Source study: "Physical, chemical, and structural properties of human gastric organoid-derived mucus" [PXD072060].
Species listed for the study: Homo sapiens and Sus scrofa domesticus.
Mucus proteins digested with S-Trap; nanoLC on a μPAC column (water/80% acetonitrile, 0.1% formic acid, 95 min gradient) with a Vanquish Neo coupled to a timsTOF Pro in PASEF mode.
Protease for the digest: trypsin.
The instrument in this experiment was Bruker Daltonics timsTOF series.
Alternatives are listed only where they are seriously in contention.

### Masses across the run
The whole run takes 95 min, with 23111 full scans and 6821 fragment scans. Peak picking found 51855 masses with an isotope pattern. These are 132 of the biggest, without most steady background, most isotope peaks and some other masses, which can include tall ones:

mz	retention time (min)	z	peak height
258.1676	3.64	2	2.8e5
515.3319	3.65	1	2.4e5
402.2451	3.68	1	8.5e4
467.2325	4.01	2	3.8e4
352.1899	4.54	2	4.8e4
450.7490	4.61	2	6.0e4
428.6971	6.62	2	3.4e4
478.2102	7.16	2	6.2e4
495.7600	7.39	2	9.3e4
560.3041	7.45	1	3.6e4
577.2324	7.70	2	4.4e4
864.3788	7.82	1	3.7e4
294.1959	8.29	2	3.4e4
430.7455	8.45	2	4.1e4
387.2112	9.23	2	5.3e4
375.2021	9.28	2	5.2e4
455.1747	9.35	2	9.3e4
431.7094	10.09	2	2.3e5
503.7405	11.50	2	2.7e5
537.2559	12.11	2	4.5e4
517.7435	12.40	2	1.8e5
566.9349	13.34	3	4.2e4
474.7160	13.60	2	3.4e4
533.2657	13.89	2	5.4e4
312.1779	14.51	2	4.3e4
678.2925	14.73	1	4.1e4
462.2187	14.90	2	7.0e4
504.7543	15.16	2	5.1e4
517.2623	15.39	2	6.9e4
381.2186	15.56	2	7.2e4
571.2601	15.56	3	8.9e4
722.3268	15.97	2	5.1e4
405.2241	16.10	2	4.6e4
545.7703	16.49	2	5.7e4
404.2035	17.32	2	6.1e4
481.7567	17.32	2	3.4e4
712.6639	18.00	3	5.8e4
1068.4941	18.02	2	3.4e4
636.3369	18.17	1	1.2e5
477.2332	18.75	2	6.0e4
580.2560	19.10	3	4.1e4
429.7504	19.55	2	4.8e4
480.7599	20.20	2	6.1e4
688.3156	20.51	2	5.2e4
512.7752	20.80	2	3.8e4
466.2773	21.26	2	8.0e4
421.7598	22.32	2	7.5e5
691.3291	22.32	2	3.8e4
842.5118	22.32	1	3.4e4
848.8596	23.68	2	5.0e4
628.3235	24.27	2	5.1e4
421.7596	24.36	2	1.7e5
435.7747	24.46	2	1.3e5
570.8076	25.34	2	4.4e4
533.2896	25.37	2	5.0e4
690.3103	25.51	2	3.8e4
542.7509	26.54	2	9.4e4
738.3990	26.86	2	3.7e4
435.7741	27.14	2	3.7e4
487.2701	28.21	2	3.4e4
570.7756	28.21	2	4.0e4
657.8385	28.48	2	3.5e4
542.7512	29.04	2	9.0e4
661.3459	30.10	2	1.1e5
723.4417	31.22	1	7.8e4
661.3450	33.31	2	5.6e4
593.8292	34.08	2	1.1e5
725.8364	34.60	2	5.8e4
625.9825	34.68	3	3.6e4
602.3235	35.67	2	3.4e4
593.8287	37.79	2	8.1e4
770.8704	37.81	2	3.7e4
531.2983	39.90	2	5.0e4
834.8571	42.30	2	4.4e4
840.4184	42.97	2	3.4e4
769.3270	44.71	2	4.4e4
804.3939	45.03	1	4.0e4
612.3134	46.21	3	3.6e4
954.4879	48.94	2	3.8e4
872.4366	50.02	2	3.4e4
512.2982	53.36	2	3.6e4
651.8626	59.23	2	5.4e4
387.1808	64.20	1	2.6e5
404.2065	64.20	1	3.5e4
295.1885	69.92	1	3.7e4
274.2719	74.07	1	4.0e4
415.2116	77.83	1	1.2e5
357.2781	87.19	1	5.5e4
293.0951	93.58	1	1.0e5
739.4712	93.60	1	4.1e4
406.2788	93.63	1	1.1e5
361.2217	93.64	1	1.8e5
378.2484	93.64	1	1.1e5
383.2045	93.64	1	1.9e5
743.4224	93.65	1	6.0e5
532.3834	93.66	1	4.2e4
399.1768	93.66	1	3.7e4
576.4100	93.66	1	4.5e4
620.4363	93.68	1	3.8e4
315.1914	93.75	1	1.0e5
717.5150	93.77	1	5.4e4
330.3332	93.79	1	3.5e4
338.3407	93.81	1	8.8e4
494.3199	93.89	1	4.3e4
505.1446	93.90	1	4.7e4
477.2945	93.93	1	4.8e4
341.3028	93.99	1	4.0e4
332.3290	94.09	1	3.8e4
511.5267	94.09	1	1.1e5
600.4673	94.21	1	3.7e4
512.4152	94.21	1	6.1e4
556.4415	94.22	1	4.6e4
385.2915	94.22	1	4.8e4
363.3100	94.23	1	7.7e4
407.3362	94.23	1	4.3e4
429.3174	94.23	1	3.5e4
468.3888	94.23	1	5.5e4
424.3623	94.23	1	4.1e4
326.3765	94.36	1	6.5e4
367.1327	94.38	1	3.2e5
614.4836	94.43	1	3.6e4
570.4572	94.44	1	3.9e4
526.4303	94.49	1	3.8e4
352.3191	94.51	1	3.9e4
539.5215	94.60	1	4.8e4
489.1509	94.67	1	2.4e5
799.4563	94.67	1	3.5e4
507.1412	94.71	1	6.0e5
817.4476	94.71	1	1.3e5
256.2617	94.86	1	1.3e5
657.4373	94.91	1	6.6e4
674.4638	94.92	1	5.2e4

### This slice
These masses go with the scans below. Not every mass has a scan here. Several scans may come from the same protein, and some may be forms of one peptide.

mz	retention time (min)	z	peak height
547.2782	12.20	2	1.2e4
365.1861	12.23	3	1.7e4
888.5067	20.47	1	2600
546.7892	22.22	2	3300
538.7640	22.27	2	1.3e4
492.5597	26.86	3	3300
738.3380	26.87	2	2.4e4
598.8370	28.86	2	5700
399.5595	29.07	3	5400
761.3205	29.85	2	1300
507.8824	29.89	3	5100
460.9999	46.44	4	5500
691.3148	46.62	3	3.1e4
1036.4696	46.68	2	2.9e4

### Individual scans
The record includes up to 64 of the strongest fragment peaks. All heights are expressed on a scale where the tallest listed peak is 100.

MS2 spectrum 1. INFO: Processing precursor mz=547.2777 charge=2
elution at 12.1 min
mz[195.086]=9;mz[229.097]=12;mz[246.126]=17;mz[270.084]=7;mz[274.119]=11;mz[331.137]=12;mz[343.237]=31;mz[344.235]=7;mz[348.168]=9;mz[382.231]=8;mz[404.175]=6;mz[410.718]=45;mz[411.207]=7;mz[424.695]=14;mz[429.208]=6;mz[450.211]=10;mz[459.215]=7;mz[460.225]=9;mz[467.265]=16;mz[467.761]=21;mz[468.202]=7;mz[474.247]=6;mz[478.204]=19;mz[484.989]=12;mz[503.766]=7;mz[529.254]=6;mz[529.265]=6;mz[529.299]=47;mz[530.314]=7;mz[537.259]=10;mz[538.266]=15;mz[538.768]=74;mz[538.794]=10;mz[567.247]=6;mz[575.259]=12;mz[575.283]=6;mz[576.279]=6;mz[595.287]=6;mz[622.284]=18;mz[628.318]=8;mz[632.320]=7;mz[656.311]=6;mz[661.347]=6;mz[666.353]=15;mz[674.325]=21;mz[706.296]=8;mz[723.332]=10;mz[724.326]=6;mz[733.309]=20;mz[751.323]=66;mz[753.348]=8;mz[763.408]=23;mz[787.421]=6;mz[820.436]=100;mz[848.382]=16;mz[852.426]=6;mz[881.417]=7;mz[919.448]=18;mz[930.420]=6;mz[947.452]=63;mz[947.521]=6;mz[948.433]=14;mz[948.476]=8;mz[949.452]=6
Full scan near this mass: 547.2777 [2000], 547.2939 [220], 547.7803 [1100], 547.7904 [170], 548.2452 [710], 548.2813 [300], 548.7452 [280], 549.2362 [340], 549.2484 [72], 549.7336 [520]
Annotated peaks: {"y3": 343.237, "y5": 529.299, "y6": 666.353, "y7": 763.408, "y8": 820.436, "y8++": 410.718, "y9++": 467.265, "b2": 274.119, "b3": 331.137, "b6": 622.284, "b7": 751.323, "b8": 848.382, "b8++": 424.695, "b9": 947.452, "b7-H2O": 733.309, "a2": 246.126, "a7": 723.332, "a9": 919.448, "parent-H2O++": 538.266, "parent-NH3++": 538.768}
Likeliest peptide: C(cam)LGPHGEPVK (prob. 99%)

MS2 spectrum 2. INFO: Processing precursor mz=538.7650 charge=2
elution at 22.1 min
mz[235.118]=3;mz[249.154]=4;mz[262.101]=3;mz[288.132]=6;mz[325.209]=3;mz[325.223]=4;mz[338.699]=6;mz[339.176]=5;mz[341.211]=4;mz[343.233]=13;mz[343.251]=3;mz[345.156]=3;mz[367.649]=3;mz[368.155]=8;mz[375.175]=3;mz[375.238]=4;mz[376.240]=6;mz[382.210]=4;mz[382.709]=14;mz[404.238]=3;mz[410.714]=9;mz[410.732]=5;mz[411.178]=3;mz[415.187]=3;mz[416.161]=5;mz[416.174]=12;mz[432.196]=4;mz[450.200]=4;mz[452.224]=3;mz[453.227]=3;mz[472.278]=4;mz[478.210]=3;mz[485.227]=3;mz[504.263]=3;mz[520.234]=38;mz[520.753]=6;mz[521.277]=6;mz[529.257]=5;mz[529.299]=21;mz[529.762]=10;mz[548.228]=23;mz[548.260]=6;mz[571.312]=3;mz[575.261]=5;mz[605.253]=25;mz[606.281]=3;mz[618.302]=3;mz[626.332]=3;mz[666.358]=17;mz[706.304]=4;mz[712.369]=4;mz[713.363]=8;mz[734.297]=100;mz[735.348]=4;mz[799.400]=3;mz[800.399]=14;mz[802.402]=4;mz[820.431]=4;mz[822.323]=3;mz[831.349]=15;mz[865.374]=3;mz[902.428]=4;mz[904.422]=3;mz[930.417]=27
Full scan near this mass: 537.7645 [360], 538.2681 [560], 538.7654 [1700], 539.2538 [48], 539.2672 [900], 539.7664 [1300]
Relative to scan 1, the neutral mass is about 17.03 Da lighter. The peaks in common include scan 1's y3, y5, y6, y8 and y8++. Moved by the same mass, divided by the ion's charge: scan 1's b6 to 605.253, b7 to 734.297, b8 to 831.349, b8++ to 416.174, b9 to 930.417.
Annotated peaks: {"y3": 343.233, "y4": 472.278, "y5": 529.299, "y6": 666.358, "y7++": 382.210, "y8": 820.431, "y8++": 410.714, "b5": 548.228, "b6": 605.253, "b7": 734.297, "b7++": 367.649, "b8": 831.349, "b8++": 416.174, "b9": 930.417, "y3-H2O": 325.223, "a5": 520.234, "parent-H2O++": 529.762, "PH internal": 235.118}
Likeliest peptide: C(pyrocam)LGPHGEPVK (prob. 75%); something unlisted (prob. 25%)

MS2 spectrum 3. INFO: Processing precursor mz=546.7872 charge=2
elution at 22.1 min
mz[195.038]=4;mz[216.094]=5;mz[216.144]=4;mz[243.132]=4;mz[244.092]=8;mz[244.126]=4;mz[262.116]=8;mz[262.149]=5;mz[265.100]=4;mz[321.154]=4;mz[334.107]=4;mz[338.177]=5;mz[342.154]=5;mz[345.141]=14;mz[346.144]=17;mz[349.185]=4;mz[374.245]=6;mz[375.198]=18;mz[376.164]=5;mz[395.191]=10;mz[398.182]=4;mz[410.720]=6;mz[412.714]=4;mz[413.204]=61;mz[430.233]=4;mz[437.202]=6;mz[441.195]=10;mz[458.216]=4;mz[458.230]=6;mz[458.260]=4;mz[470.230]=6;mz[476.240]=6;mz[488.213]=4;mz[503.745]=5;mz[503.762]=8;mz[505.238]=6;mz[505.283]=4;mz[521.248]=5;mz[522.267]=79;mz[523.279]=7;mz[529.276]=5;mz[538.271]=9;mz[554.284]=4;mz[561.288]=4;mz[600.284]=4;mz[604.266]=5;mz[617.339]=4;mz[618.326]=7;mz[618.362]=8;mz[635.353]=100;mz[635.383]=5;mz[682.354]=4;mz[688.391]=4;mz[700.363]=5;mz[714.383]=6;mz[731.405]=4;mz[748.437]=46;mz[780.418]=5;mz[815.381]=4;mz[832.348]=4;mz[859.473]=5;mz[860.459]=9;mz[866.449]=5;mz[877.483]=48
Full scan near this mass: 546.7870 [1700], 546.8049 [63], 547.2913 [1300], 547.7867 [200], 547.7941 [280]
Annotated peaks: {"y3": 375.198, "y4": 522.267, "y5": 635.353, "y6": 748.437, "y7": 877.483, "b2": 216.094, "b3": 345.141, "b4": 458.230, "y2-NH3": 244.126, "y4-NH3": 505.238, "y5-NH3": 618.326, "y6-NH3": 731.405, "y7-H2O": 859.473, "y7-NH3": 860.459, "y7-H2O++": 430.233, "b4-NH3": 441.195, "b5-NH3": 554.284, "b6-H2O": 700.363, "b7-NH3": 815.381, "parent-NH3++": 538.271, "EI internal": 243.132, "NE internal": 244.092, "IIF internal": 374.245, "FNN internal": 376.164}
Likeliest peptide: TNEIIFNNK (prob. 99%)

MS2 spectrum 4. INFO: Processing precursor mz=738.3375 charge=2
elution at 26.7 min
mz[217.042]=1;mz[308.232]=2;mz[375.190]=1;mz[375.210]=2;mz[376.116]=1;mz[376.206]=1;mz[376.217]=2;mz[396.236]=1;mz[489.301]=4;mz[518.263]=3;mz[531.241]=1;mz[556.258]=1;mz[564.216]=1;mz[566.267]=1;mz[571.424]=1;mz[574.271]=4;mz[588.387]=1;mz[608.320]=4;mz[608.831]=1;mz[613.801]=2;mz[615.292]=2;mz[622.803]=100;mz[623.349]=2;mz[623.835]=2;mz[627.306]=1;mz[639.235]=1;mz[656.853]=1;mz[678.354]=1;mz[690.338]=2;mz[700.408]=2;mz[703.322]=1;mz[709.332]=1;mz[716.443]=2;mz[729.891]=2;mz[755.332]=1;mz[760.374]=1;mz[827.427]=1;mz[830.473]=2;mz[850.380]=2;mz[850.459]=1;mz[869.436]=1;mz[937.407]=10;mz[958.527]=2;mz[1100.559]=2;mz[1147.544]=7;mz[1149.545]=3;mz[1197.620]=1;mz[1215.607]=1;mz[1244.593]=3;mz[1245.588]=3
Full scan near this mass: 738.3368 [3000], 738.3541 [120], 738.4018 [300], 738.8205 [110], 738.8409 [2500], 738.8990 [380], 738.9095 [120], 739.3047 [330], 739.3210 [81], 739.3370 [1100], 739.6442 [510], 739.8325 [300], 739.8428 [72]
Annotated peaks: {"y6": 690.338, "y7": 850.380, "y8": 937.407, "y10": 1147.544, "y10++": 574.271, "y11": 1244.593, "y11++": 622.803, "y11-H2O++": 613.801, "y11 iso1": 1245.588}
Likeliest peptide: AC(cam)PPLSC(cam)SLDEAR (prob. 90%)
Probably mixed in: FLEQQNQVLQTK [z=2] - y3 376.217, y4 489.301, b4 518.263, y7 830.473, y8 958.527

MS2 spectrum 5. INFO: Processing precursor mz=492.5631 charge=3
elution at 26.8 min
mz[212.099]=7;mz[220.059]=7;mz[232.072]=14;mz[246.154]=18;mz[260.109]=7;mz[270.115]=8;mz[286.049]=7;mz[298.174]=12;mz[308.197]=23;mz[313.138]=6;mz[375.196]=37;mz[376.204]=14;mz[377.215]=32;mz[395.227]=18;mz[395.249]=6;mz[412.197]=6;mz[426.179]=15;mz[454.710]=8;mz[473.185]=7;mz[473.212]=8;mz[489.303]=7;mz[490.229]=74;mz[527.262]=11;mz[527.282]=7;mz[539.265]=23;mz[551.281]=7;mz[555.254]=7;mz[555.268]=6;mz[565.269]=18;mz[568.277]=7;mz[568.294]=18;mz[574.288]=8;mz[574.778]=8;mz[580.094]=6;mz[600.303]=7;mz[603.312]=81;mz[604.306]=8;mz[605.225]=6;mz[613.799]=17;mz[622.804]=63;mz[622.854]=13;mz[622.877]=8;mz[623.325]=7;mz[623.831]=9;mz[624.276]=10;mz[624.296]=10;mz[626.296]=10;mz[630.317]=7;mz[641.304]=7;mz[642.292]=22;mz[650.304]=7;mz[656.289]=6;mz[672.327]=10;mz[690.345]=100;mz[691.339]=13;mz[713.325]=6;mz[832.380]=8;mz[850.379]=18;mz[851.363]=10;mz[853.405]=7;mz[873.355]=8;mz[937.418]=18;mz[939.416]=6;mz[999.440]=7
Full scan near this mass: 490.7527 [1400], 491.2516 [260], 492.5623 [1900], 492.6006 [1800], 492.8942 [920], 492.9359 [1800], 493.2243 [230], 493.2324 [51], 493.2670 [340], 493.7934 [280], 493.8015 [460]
The same neutral mass as scan 4, in a different charge state and at about the same time. The peaks in common include that scan's y6, y7, y8 and y11++.
Annotated peaks: {"y2": 246.154, "y3": 375.196, "y4": 490.229, "y5": 603.312, "y6": 690.345, "y7": 850.379, "y8": 937.418, "y11++": 622.804, "b2": 232.072, "b4": 426.179, "b5": 539.265, "b6": 626.296, "b8": 873.355, "y6-H2O": 672.327, "y10-H2O++": 565.269, "y11-H2O++": 613.799, "PLS internal": 298.174, "PPL internal": 308.197, "PPLS internal": 395.227, "PPLSC(cam)S internal": 642.292}
Likeliest peptide: AC(cam)PPLSC(cam)SLDEAR (prob. 99%)

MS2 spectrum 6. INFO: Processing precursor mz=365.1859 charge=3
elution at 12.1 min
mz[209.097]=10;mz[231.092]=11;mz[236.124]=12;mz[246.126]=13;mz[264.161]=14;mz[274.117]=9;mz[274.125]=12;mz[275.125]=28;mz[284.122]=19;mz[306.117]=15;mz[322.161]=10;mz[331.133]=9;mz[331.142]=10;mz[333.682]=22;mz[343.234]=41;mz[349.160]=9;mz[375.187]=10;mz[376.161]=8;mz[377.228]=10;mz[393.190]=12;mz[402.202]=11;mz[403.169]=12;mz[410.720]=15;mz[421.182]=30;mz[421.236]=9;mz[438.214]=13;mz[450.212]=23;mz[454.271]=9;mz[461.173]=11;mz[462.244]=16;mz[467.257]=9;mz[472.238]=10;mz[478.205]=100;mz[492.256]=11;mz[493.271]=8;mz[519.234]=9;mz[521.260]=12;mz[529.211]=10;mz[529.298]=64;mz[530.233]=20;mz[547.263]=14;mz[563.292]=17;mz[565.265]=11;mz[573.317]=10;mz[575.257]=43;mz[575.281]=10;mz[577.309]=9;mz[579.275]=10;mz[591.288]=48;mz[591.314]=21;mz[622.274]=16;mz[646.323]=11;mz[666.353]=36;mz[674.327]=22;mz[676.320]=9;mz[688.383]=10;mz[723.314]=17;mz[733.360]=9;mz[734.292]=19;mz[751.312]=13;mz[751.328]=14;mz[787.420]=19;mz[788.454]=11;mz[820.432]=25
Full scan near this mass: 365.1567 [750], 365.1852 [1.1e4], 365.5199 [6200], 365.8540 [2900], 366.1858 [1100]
Same neutral mass as scan 1, at another charge and at about the same time. Shared peaks include scan 1's b6, b7, y3, y5, y6, y8, y8++ and y9++.
Annotated peaks: {"y3": 343.234, "y5": 529.298, "y6": 666.353, "y6++": 333.682, "y8": 820.432, "y8++": 410.720, "y9++": 467.257, "b2": 274.125, "b3": 331.142, "b5": 565.265, "b6": 622.274, "b7": 751.312, "b7++": 376.161, "y4-H2O": 454.271, "y8-NH3++": 402.202, "a2": 246.126, "GEP internal": 284.122, "GPHG internal": 349.160, "PHGE internal": 421.182}
Likeliest peptide: C(cam)LGPHGEPVK (prob. 99%)

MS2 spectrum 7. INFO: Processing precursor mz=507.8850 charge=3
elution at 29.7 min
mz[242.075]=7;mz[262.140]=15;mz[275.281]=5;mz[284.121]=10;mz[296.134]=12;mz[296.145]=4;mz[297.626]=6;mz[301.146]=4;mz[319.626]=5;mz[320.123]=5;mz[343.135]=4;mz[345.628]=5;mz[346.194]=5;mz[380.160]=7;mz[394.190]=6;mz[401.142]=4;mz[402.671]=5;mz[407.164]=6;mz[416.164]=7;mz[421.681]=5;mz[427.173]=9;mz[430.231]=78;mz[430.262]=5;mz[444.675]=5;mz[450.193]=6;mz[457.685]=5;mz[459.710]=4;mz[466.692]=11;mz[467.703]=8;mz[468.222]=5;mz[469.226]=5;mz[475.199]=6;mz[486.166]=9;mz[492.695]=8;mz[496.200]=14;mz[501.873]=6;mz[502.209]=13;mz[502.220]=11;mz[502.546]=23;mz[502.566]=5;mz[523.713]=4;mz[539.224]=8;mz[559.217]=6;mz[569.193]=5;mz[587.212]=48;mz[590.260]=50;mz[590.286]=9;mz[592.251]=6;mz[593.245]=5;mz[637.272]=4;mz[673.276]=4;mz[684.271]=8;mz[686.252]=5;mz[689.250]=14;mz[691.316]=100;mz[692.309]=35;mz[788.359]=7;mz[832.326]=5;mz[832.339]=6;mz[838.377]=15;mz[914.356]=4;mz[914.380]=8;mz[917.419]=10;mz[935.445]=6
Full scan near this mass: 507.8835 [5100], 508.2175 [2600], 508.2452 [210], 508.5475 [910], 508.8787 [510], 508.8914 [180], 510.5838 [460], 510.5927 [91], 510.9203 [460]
Annotated peaks: {"y2": 262.140, "y4": 430.231, "y5": 590.260, "y6": 691.316, "y7": 838.377, "y8": 935.445, "y8++": 468.222, "b3": 296.134, "b4": 427.173, "b5": 587.212, "b6": 684.271, "b7++": 416.164, "b8++": 466.692, "y8-H2O": 917.419, "y8-NH3++": 459.710, "y9-H2O++": 539.224, "y11-H2O++": 673.276, "b5-H2O": 569.193, "b7-H2O++": 407.164, "b8-H2O": 914.356, "b8-H2O++": 457.685, "a5": 559.217, "parent-H2O+++": 501.873, "parent-NH3+++": 502.209, "parent-NH3+++ iso1": 502.546}
Likeliest peptide: TGHMC(cam)PFTC(cam)PADK (prob. 99%)

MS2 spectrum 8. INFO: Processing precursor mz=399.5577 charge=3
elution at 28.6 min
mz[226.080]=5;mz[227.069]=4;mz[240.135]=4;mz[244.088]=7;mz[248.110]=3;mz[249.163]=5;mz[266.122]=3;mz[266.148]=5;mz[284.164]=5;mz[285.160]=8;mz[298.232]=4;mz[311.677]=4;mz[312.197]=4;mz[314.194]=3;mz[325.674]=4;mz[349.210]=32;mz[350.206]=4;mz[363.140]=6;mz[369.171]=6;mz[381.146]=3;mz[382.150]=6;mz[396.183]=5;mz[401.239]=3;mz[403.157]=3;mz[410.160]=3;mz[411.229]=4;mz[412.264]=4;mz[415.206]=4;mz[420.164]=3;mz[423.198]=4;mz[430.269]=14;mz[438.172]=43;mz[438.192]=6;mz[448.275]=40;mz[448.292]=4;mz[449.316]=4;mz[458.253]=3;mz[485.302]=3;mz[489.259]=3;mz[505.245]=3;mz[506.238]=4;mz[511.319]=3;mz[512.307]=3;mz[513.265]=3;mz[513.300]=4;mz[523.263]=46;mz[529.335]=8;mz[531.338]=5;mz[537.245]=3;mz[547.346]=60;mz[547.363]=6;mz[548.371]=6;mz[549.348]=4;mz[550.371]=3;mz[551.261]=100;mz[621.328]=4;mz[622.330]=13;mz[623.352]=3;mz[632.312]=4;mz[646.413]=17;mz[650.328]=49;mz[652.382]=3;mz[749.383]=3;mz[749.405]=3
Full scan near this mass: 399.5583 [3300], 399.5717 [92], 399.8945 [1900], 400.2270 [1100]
Annotated peaks: {"y3": 349.210, "y4": 448.275, "y5": 547.346, "y6": 646.413, "b2": 266.122, "b3": 381.146, "b4": 438.172, "b5": 551.261, "b6": 650.328, "b7": 749.405, "y4-H2O": 430.269, "y5-H2O": 529.335, "b2-H2O": 248.110, "b3-H2O": 363.140, "b4-H2O": 420.164, "b6-H2O": 632.312, "a5": 523.263, "a6": 622.330, "VVTT internal": 401.239}
Likeliest peptide: HQDGLVVVTTK (prob. 99%)

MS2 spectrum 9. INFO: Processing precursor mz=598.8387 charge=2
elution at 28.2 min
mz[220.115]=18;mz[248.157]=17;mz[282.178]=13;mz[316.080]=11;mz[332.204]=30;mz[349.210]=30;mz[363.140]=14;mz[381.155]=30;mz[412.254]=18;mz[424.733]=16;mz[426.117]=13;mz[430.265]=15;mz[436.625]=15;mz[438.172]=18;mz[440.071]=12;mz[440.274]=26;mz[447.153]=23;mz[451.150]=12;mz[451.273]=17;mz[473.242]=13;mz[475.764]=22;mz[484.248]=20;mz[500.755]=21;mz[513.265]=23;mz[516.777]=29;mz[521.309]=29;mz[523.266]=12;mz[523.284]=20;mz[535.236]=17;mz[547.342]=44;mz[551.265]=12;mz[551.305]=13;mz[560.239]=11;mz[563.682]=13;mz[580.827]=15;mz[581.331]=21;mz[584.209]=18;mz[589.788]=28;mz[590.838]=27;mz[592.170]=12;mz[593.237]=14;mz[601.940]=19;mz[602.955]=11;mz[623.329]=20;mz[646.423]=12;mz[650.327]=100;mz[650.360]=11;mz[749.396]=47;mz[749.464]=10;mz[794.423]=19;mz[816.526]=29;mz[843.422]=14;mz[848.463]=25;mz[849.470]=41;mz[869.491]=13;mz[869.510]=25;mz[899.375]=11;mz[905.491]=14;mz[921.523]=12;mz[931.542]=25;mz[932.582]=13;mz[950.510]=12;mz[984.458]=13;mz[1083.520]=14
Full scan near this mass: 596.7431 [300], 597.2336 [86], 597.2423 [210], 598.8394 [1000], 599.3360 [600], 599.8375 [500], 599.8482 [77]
The same neutral mass as scan 8, in a different charge state and at about the same time. The peaks in common include that scan's b3, b4, b5, b6, b7, y3, y5 and y6.
Annotated peaks: {"y2": 248.157, "y3": 349.210, "y5": 547.342, "y6": 646.423, "y8": 816.526, "y9": 931.542, "b3": 381.155, "b4": 438.172, "b5": 551.265, "b6": 650.327, "b7": 749.396, "b8": 848.463, "b8++": 424.733, "y4-H2O": 430.265, "y10-H2O++": 521.309, "b3-H2O": 363.140, "b10-H2O++": 516.777, "a5": 523.266}
Likeliest peptide: HQDGLVVVTTK (prob. 99%)

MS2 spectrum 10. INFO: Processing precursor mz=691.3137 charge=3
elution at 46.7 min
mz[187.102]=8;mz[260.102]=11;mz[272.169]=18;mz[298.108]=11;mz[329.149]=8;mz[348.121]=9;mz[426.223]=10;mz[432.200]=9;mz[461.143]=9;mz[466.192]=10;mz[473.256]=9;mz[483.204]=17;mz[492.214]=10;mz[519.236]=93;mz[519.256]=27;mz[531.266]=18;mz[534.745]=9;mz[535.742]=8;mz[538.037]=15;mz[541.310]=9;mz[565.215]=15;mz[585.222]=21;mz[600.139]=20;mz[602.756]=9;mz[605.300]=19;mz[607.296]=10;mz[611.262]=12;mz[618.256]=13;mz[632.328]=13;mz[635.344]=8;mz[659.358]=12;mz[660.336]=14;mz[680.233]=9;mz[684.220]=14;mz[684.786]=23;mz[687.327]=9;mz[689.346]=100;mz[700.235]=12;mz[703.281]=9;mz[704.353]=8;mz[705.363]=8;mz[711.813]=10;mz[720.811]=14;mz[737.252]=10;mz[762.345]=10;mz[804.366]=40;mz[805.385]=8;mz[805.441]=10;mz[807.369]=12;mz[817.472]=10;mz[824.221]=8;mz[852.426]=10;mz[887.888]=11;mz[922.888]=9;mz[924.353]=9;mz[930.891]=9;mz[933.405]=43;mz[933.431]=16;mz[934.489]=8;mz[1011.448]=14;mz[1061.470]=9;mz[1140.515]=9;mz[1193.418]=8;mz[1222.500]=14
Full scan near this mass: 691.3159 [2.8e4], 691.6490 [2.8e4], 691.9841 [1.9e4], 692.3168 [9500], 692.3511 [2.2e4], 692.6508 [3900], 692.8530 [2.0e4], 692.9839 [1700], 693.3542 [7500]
Annotated peaks: {"y2": 272.169, "y3": 432.200, "y4": 519.236, "y5": 632.328, "y6": 689.346, "y7": 804.366, "y8": 933.405, "y10": 1061.470, "y11++": 611.262, "y12++": 684.786, "b6": 704.353, "b8": 1011.448, "b6-NH3": 687.327}
Likeliest peptide: VLVDNYFC(cam)GAEDGLSC(cam)PR (prob. 99%)

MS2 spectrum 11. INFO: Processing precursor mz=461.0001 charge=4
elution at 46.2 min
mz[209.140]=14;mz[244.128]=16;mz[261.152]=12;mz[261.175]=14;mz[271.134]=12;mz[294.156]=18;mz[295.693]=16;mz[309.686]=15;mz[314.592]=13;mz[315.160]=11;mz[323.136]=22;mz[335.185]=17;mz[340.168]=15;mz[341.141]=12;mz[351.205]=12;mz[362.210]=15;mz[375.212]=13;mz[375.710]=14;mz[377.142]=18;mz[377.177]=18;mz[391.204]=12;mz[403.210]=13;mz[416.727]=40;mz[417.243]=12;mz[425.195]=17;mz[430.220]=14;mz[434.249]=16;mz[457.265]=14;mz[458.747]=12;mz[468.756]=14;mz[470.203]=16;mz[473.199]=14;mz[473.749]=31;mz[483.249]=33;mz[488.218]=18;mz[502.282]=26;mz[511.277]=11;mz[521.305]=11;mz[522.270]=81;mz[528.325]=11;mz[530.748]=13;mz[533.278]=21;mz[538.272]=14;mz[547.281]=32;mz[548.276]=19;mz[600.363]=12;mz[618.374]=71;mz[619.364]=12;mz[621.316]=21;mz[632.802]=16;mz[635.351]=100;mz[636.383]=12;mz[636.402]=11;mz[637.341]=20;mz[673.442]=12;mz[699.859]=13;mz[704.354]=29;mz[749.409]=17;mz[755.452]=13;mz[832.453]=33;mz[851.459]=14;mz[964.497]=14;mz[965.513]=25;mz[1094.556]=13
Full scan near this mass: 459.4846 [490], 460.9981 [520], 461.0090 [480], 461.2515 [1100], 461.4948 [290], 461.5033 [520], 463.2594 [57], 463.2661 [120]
Compared with scan 3, this peptide measures about 748.41 Da heavier. Recurring here: scan 3's y4 and y5. Shifted by that mass: scan 3's b2 to 964.497 (b9 here).
Annotated peaks: {"y2": 261.152, "y4": 522.270, "y5": 635.351, "b6": 618.374, "b6++": 309.686, "b7": 749.409, "b7++": 375.212, "b9": 964.497, "b10++": 547.281, "y2-NH3": 244.128, "b5-NH3": 502.282, "b6-H2O": 600.363, "b8-H2O": 832.453, "b8-H2O++": 416.727, "b9-H2O++": 473.749, "b10-H2O++": 538.272, "VHG internal": 294.156, "HGVM internal": 425.195, "PVHGVM internal": 621.316}
Likeliest peptide: KPVHGVMTNEIIFNNK (prob. 90%)

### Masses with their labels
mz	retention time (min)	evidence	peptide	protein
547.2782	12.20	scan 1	C(cam)LGPHGEPVK	MUC5AC
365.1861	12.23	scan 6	C(cam)LGPHGEPVK	MUC5AC
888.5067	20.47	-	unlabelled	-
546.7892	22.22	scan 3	TNEIIFNNK	MUC5AC
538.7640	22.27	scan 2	C(pyrocam)LGPHGEPVK (uncertain)	MUC5AC, if the peptide is right
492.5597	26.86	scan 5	AC(cam)PPLSC(cam)SLDEAR	MUC5AC
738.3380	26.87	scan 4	AC(cam)PPLSC(cam)SLDEAR	MUC5AC
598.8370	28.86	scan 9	HQDGLVVVTTK	MUC5AC
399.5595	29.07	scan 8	HQDGLVVVTTK	MUC5AC
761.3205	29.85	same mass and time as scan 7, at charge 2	TGHMC(cam)PFTC(cam)PADK	MUC5AC
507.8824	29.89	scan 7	TGHMC(cam)PFTC(cam)PADK	MUC5AC
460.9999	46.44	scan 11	KPVHGVMTNEIIFNNK	MUC5AC
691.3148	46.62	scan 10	VLVDNYFC(cam)GAEDGLSC(cam)PR	MUC5AC
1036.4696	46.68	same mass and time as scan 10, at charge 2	VLVDNYFC(cam)GAEDGLSC(cam)PR	MUC5AC

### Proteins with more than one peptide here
- Scans 1, 3, 4, 5, 6, 7, 8, 9, 10 and 11: 7 peptides of Mucin-5AC (MUC5AC, P98088). These scans cover residues 4960-4977, 4993-5008, 5208-5220, 5278-5287, 5485-5495 and 5497-5509 of its 5654 residues. Scan 2 may belong here too.